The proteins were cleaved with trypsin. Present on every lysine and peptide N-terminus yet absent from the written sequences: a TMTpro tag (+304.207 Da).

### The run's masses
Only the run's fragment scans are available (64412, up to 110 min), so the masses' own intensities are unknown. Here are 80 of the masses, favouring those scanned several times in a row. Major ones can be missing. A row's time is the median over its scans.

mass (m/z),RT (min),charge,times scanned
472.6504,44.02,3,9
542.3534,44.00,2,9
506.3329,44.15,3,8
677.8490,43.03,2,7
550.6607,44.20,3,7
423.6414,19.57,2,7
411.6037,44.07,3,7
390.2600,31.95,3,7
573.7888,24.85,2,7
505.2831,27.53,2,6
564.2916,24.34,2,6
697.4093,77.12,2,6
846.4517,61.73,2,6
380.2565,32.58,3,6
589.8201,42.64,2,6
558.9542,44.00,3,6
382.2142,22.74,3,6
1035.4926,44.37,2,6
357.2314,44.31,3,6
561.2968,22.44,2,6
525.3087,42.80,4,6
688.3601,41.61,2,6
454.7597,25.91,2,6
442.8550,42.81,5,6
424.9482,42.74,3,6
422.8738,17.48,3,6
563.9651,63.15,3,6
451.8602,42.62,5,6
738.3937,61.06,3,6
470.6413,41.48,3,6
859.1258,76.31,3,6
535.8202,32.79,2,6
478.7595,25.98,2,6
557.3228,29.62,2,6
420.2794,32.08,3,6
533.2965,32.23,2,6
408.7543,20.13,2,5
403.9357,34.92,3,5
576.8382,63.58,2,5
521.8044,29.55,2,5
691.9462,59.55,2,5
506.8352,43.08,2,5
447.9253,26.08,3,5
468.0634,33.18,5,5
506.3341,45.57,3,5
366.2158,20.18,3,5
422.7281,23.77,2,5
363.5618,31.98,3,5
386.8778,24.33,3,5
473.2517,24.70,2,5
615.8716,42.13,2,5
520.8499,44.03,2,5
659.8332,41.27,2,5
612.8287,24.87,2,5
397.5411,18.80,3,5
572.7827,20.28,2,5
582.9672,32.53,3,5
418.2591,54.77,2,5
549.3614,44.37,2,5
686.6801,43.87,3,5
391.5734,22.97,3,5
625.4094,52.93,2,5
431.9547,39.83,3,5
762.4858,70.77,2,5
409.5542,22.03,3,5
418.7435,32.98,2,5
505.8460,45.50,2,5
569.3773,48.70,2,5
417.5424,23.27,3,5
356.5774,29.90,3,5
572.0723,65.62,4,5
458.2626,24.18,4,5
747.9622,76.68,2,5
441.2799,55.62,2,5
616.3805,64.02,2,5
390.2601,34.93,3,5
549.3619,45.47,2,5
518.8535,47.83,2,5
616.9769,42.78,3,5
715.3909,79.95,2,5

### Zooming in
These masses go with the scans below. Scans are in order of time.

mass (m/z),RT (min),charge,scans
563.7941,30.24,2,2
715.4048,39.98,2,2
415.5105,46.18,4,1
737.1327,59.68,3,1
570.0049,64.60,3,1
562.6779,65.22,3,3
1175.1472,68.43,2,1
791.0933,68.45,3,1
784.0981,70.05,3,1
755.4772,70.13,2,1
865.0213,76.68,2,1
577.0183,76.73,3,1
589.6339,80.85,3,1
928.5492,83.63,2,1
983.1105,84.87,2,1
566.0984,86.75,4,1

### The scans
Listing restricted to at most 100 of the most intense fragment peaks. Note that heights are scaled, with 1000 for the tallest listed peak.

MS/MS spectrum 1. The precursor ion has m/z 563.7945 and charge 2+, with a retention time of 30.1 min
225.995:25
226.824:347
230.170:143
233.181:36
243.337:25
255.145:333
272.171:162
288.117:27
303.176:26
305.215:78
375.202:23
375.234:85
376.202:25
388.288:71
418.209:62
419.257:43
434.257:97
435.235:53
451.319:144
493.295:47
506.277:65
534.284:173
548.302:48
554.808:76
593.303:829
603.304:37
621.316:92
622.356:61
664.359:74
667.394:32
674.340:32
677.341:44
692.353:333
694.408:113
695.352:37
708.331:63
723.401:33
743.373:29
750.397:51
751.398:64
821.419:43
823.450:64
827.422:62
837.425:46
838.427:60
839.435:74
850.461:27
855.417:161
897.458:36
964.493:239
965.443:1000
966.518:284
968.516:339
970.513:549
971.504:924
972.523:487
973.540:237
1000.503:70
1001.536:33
Sequence: NDSAYPR (probable)
Assigned peaks:
y2-NH3+: 255.15
y2+: 272.17
intact tag: 305.22
y3-NH3+: 418.21
b1+: 419.26
y3+: 435.24
y4+: 506.28
b2+: 534.28
y5+: 593.30
b3-H2O+: 603.30
b3+: 621.32
a4+: 664.36
b4-H2O+: 674.34
b4+: 692.35
y6+: 708.33
a5+: 827.42
b5+: 855.42

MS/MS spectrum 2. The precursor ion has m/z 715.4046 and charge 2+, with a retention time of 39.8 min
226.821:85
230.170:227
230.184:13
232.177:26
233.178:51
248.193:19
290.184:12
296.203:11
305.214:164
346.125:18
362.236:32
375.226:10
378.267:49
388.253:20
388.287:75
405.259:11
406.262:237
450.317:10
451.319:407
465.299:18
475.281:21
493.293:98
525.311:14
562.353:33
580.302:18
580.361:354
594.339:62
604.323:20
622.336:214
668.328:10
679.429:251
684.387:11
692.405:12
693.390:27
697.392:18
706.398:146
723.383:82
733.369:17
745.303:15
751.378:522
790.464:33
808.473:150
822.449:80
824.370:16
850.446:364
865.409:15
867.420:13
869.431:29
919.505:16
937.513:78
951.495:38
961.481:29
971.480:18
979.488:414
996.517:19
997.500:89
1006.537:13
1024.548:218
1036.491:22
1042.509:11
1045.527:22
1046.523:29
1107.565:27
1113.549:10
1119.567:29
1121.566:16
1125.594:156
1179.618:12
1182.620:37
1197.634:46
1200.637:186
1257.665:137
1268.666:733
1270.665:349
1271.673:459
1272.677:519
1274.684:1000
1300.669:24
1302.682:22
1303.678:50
Sequence: TSEEVEK (secure)
Assigned peaks:
intact tag: 305.21
internal SEE: 346.13
a1+: 378.27
b1+: 406.26
y1+: 451.32
a2+: 465.30
b2-H2O+: 475.28
b2+: 493.29
y2-H2O+: 562.35
y2+: 580.36
a3+: 594.34
b3-H2O+: 604.32
b3+: 622.34
y3+: 679.43
parent-H2O++: 706.40
a4+: 723.38
b4-H2O+: 733.37
b4+: 751.38
y4-H2O+: 790.46
y4+: 808.47
a5+: 822.45
b5+: 850.45
y5-H2O+: 919.51
y5+: 937.51
a6+: 951.50
b6-H2O+: 961.48
b6+: 979.49
y6-H2O+: 1006.54
y6+: 1024.55

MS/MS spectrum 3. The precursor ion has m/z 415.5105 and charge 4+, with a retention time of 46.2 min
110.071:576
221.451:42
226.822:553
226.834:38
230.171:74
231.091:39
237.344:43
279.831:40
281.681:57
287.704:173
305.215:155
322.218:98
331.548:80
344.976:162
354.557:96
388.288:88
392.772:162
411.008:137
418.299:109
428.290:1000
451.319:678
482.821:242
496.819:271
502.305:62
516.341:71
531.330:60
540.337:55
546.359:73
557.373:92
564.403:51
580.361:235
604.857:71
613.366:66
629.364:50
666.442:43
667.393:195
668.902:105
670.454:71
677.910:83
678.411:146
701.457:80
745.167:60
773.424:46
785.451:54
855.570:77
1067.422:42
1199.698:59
Sequence: IRLPAHSEK (secure)
Assigned peaks:
imm(H): 110.07
y2-H2O++: 281.68
b2++: 287.70
intact tag: 305.22
b6+++: 331.55
b4++: 392.77
parent-H2O++++: 411.01
b1+: 418.30
b5++: 428.29
y1+: 451.32
b6++: 496.82
b7-H2O++: 531.33
b7++: 540.34
b2-NH3+: 557.37
y2+: 580.36
b8++: 604.86
y3+: 667.39
b3-NH3+: 670.45
b5+: 855.57

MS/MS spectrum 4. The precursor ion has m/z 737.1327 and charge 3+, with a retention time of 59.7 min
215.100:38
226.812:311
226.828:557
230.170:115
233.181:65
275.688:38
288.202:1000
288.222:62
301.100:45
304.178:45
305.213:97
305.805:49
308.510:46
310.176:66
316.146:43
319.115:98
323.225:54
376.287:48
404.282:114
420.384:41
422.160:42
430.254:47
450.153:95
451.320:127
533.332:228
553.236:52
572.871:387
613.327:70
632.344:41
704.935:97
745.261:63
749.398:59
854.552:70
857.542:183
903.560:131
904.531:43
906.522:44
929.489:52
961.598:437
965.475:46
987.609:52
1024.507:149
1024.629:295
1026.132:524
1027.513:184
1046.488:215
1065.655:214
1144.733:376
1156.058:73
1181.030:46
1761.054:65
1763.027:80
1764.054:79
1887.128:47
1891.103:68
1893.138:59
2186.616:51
Sequence: VGGKDPIKVDIR (probable)
Assigned peaks:
y2+: 288.20
intact tag: 305.21
a1+: 376.29
b1+: 404.28
b5++: 533.33
y7++: 572.87
b8++: 854.55
internal PIKVD: 857.54
y11++: 903.56
b10++: 961.60
b5+: 1065.66
y7+: 1144.73

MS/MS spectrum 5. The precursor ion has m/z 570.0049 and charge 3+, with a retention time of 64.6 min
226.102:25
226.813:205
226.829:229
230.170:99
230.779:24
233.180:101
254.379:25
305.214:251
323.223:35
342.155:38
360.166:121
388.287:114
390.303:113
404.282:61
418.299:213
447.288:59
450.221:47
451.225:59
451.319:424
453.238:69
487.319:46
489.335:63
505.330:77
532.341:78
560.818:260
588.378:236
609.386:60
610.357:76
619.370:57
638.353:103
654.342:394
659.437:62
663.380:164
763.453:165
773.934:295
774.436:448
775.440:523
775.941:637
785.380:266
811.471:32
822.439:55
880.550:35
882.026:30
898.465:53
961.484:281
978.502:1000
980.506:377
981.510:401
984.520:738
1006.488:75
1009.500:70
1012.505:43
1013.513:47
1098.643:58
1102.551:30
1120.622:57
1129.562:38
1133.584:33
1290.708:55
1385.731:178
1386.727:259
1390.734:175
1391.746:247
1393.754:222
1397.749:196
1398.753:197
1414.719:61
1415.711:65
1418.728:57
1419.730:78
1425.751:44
Sequence: IAGINIPDHK with a sodium ion in place of a proton (+21.982 Da); the site is not settled (uncertain)
Assigned peaks:
intact tag: 305.21
a1+: 390.30
b1+: 418.30
y1+: 451.32
b2+: 489.34
y2+: 588.38
b4+: 659.44
y4+: 822.44
b8+: 1120.62
y9+: 1290.71

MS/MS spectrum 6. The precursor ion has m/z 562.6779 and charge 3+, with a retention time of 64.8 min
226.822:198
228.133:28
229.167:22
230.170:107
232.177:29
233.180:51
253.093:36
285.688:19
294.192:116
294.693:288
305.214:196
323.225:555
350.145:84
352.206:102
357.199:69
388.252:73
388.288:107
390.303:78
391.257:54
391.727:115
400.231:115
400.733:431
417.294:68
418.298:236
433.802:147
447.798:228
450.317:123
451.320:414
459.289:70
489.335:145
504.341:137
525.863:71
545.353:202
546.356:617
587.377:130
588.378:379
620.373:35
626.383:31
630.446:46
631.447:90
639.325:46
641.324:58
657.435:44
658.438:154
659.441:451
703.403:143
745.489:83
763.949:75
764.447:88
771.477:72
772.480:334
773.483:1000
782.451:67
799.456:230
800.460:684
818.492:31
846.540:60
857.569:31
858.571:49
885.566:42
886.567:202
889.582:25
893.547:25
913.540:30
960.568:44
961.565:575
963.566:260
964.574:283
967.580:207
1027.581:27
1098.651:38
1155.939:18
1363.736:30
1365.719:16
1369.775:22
Sequence: IAGINIPDHK (secure)
Assigned peaks:
internal IN: 228.13
internal DH: 253.09
y2++: 294.69
intact tag: 305.21
internal PDH: 350.15
y3++: 352.21
a1+: 390.30
y4-H2O++: 391.73
y4++: 400.73
b1+: 418.30
y1+: 451.32
b2+: 489.34
b3+: 546.36
y2+: 588.38
a4+: 631.45
b4+: 659.44
y3+: 703.40
a5+: 745.49
b5+: 773.48
y4-H2O+: 782.45
y4+: 800.46
a6+: 858.57
b6+: 886.57
y5+: 913.54
y6+: 1027.58
b8+: 1098.65

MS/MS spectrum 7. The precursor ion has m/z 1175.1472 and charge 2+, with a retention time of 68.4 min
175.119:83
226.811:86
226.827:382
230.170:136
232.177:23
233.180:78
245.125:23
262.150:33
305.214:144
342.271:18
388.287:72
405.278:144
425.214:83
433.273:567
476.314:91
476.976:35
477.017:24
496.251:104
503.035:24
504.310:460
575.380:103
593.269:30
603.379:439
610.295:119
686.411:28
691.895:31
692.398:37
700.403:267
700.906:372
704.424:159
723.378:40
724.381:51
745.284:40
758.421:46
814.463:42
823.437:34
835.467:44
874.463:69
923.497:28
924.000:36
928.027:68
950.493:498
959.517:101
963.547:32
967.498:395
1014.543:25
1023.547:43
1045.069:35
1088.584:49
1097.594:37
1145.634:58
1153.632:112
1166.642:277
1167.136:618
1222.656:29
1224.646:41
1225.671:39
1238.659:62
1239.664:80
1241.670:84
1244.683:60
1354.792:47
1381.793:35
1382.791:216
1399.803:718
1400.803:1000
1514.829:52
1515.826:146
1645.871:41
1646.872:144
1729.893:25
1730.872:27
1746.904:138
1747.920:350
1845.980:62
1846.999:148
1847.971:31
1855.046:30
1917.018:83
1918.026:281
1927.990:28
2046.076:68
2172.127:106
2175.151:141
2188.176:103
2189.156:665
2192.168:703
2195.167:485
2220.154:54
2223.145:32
Sequence: QAVTMDKPFLNAYSR (secure)
Assigned peaks:
y1+: 175.12
y2-NH3+: 245.13
y2+: 262.15
intact tag: 305.21
a1+: 405.28
y3+: 425.21
b1+: 433.27
a2+: 476.31
y4+: 496.25
b2+: 504.31
a3+: 575.38
y5-NH3+: 593.27
b3+: 603.38
y5+: 610.30
b4-H2O+: 686.41
b7++: 691.90
b7++ 13C: 692.40
y9++: 700.40
y9++ 13C: 700.91
b4+: 704.42
y6+: 723.38
y11++: 823.44
b5+: 835.47
y13++: 923.50
y13++ 13C: 924.00
b6+: 950.49
y8+: 967.50
parent-NH3++: 1166.64
parent-NH3++ 13C: 1167.14
a7+: 1354.79
y9-H2O+: 1381.79
b7+: 1382.79
y9+: 1399.80
y9+ 13C: 1400.80
y10+: 1514.83
y11+: 1645.87
y12-NH3+: 1729.89
y12+: 1746.90
y13+: 1845.98
y14+: 1917.02

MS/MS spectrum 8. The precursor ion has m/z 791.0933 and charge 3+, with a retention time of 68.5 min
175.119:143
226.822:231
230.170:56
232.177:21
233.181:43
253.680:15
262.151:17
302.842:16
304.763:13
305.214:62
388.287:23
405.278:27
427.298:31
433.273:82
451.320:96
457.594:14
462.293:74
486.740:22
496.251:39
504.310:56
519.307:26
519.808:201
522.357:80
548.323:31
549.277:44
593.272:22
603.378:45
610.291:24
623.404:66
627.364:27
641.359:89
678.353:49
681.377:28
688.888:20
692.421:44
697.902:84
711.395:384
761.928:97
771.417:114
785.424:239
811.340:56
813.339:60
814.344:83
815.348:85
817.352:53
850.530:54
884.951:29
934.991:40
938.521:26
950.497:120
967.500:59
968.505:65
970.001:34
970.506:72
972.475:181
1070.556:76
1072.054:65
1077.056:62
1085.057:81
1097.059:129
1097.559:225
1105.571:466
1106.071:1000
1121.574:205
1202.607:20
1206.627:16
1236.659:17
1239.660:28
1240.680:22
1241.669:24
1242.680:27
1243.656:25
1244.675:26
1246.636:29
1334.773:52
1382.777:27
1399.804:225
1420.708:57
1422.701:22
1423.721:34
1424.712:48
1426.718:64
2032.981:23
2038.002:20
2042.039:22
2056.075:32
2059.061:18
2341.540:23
Against scan 7, the neutral mass is about 21.98 Da heavier. Shared peaks include scan 7's b2+, b3+, y1+, y2+, y4+, y5+, y8+ and y9+. Moved by the same mass: scan 7's b6+ to 972.48.
Sequence: QAVTMDKPFLNAYSR with a sodium ion in place of a proton (+21.982 Da); the site is not settled (probable)
Assigned peaks:
y1+: 175.12
y2+: 262.15
intact tag: 305.21
a1+: 405.28
b1+: 433.27
y4+: 496.25
b2+: 504.31
y5-NH3+: 593.27
b3+: 603.38
y5+: 610.29
parent-NH3+++: 785.42
y12++: 884.95
b11++: 938.52
y8+: 967.50
y8+ 13C: 968.51
y14++: 970.00
y14++ 13C: 970.51
b6+: 972.48
y9-NH3+: 1382.78
y9+: 1399.80

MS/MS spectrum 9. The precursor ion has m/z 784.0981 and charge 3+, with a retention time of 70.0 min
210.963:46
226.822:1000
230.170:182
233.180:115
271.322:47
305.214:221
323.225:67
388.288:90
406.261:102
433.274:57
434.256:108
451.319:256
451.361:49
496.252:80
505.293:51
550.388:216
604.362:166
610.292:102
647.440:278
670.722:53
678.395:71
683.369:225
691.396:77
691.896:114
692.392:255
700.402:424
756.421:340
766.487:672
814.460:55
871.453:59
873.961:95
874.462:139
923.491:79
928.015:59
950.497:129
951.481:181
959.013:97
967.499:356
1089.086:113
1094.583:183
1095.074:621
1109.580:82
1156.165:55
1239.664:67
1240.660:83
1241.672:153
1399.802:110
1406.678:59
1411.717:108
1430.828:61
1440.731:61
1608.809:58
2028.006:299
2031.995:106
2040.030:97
Compared with scan 7, this peptide measures about 0.99 Da heavier. Recurring here: scan 7's y4+, y5+, y8+, y9+, y9++ and y13++. Shifted by that mass, divided by the ion's charge: that scan's b1+ to 434.26, b2+ to 505.29, b3+ to 604.36, b6+ to 951.48, b7++ to 692.39.
Sequence: Q[+0.9840]AVTMDKPFLNAYSR (secure)
Assigned peaks:
intact tag: 305.21
a1+: 406.26
b1+: 434.26
y4+: 496.25
b2+: 505.29
b3+: 604.36
y5+: 610.29
y9-H2O++: 691.40
y9-NH3++: 691.90
b7++: 692.39
y9++: 700.40
b9++: 814.46
y12++: 873.96
y12++ 13C: 874.46
y13++: 923.49
b11++: 928.02
y14-NH3++: 950.50
b6+: 951.48
y14++: 959.01
y8+: 967.50
y9+: 1399.80

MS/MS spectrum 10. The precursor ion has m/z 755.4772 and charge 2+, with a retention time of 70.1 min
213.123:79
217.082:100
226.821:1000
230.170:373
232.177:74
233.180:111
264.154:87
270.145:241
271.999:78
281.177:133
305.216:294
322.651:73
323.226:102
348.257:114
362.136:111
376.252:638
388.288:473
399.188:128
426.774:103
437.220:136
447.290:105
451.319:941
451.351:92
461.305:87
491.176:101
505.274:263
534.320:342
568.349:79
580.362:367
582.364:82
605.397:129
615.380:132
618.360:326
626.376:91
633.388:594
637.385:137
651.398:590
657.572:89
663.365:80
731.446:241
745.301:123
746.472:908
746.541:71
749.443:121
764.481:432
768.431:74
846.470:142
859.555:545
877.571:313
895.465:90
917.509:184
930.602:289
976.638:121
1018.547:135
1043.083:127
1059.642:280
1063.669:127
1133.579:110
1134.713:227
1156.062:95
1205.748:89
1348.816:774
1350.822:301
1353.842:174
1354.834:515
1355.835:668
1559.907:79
Sequence: AASVLLAEK (secure)
Assigned peaks:
intact tag: 305.22
a1+: 348.26
b1+: 376.25
b2+: 447.29
y1+: 451.32
b3+: 534.32
y2+: 580.36
a4+: 605.40
b4-H2O+: 615.38
b4+: 633.39
y3+: 651.40
b5+: 746.47
y4+: 764.48
b6+: 859.56
y5+: 877.57
b7+: 930.60
y6+: 976.64
b8+: 1059.64
y7+: 1063.67
y8+: 1134.71

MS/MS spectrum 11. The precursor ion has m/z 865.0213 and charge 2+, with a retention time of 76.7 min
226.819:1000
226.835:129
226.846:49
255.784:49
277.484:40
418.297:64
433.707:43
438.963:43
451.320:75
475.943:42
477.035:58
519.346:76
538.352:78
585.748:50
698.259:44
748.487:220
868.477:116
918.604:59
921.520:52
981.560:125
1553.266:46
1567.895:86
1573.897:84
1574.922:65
Sequence: LTYEGLPLSK (secure)
Assigned peaks:
b1+: 418.30
y1+: 451.32
b2+: 519.35
y2+: 538.35
y4+: 748.49
b5+: 868.48
y6+: 918.60
b6+: 981.56

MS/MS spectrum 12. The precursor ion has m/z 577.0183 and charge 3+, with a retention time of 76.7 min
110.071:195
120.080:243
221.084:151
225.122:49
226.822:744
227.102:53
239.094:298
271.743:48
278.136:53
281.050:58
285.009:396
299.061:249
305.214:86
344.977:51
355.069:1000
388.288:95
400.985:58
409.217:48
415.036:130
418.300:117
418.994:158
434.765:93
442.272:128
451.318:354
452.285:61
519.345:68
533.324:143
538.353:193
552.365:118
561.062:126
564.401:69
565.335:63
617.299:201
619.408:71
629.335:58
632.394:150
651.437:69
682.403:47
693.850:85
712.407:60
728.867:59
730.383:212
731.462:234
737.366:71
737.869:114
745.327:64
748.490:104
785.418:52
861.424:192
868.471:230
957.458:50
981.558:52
The same neutral mass as scan 11, in a different charge state and at about the same time. Recurring here: that scan's b1+, b2+, b5+, b6+, y1+, y2+ and y4+.
Sequence: LTYEGLPLSK (secure)
Assigned peaks:
intact tag: 305.21
b1+: 418.30
y1+: 451.32
b2+: 519.35
y2+: 538.35
y3+: 651.44
b3+: 682.40
y4-NH3+: 731.46
y4+: 748.49
b5+: 868.47
b6+: 981.56
Likely also present: LDVVHMLGEAGGAR (3+, m/z 576.98): b2+ 533.32, y7+ 617.30, b3+ 632.39, y8+ 730.38, y9+ 861.42

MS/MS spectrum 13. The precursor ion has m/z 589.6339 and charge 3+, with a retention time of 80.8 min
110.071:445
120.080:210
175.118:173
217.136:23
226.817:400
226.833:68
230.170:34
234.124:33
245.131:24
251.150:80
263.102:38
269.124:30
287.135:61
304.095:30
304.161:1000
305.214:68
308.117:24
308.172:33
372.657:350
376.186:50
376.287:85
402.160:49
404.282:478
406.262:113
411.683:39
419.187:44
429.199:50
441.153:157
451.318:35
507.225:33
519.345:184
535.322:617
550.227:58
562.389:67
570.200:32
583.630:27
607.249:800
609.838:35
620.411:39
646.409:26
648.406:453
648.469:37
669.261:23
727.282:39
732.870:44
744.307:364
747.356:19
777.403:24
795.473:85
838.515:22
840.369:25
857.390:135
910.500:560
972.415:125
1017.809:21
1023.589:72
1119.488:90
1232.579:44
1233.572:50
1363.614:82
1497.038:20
Sequence: VMLFDLHGMDER (secure)
Assigned peaks:
imm(H): 110.07
imm(F): 120.08
y1+: 175.12
internal ML-CO: 217.14
internal ML: 245.13
internal LH: 251.15
internal FD: 263.10
y2-NH3+: 287.14
internal GMD: 304.10
y2+: 304.16
intact tag: 305.21
internal LHG: 308.17
y6++: 372.66
internal LFD: 376.19
a1+: 376.29
y3-NH3+: 402.16
b1+: 404.28
y3+: 419.19
y7++: 429.20
internal HGMD: 441.15
internal MLFD: 507.23
b2+: 535.32
y4+: 550.23
parent-H2O+++: 583.63
y5+: 607.25
a3+: 620.41
b3+: 648.41
y6-NH3+: 727.28
y6+: 744.31
b4+: 795.47
y7-NH3+: 840.37
y7+: 857.39
b5+: 910.50
y8+: 972.42
b6+: 1023.59
y9+: 1119.49
y10+: 1232.58
y10+ 13C: 1233.57
y11+: 1363.61

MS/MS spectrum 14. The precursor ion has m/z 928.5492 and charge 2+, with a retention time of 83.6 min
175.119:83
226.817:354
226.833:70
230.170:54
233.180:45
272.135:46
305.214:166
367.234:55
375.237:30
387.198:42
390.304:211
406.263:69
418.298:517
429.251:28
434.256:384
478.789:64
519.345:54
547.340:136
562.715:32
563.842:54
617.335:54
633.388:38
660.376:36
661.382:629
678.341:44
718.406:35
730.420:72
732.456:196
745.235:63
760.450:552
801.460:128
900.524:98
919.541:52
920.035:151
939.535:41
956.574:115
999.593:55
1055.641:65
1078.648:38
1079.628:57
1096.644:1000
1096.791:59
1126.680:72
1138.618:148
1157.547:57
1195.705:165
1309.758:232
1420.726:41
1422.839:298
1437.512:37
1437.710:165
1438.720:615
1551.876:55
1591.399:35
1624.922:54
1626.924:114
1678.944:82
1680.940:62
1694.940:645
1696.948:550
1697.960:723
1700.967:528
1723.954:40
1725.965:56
Sequence: ELNVPVVALSQLNR (secure)
Assigned peaks:
y1+: 175.12
y2-NH3+: 272.14
intact tag: 305.21
internal PVVA: 367.23
a1+: 406.26
b1+: 434.26
a2+: 519.35
b2+: 547.34
y5+: 617.34
a3+: 633.39
b3+: 661.38
y6+: 730.42
a4+: 732.46
b4+: 760.45
y7+: 801.46
y8+: 900.52
parent-H2O++: 919.54
parent-NH3++: 920.04
b6+: 956.57
y9+: 999.59
b7+: 1055.64
y10-NH3+: 1079.63
y10+: 1096.64
b8+: 1126.68
y11+: 1195.71
y12+: 1309.76
y13+: 1422.84

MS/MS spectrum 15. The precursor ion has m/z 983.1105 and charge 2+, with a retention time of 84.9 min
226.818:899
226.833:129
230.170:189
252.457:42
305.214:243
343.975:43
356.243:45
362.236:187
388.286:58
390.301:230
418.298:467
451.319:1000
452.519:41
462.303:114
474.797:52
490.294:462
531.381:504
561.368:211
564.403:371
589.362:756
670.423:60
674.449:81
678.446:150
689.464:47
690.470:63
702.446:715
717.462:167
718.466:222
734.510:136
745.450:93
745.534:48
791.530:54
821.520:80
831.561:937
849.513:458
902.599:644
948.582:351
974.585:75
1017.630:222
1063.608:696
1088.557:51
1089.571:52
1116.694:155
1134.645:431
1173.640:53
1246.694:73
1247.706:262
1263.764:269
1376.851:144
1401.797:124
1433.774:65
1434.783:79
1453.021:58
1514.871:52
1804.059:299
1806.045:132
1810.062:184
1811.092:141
Sequence: GQVIFVDAPGLIK (probable)
Assigned peaks:
intact tag: 305.21
b1+: 362.24
y1+: 451.32
a2+: 462.30
b2+: 490.29
a3+: 561.37
y2+: 564.40
b3+: 589.36
a4+: 674.45
b4+: 702.45
y4+: 734.51
a5+: 821.52
y5+: 831.56
b5+: 849.51
y6+: 902.60
b6+: 948.58
parent-NH3++: 974.59
y7+: 1017.63
b7+: 1063.61
y8+: 1116.69
b8+: 1134.65
y9+: 1263.76
y10+: 1376.85
b11+: 1401.80

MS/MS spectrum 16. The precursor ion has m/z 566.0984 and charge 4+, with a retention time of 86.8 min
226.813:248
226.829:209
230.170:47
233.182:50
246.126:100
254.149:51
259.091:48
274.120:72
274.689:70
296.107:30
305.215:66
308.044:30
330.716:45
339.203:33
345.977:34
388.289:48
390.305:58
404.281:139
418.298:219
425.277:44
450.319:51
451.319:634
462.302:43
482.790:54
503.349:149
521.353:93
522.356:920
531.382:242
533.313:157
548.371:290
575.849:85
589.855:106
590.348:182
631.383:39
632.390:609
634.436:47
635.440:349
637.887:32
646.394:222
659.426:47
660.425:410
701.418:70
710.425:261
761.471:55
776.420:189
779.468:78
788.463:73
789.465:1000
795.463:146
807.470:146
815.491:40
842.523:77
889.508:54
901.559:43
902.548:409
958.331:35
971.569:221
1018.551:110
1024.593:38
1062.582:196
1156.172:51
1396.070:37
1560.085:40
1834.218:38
Sequence: VVEPIQLLTDRLEK (secure)
Assigned peaks:
intact tag: 305.22
internal PIQ: 339.20
b1+: 404.28
y4++: 425.28
y1+: 451.32
y5++: 482.79
b2+: 503.35
y6++: 533.31
y7++: 589.86
b3+: 632.39
y8-NH3++: 637.89
y8++: 646.39
y9-H2O++: 701.42
y9++: 710.43
y11++: 815.49
b5+: 842.52

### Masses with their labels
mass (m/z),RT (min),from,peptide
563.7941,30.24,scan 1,NDSAYPR
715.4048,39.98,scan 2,TSEEVEK
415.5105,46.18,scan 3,IRLPAHSEK
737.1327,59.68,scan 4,VGGKDPIKVDIR
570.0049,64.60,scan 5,IAGINIPDHK + a sodium ion in place of a proton (+21.982 Da) (site open) (only a guess)
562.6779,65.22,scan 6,IAGINIPDHK
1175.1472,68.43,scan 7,QAVTMDKPFLNAYSR
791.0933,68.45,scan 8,"QAVTMDKPFLNAYSR plus a sodium ion in place of a proton (+21.982 Da), site not determined"
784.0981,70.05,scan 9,Q[+0.9840]AVTMDKPFLNAYSR
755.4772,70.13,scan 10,AASVLLAEK
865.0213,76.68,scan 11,LTYEGLPLSK
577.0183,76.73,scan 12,LTYEGLPLSK
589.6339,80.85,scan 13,VMLFDLHGMDER
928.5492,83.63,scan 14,ELNVPVVALSQLNR
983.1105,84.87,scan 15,GQVIFVDAPGLIK
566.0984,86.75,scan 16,VVEPIQLLTDRLEK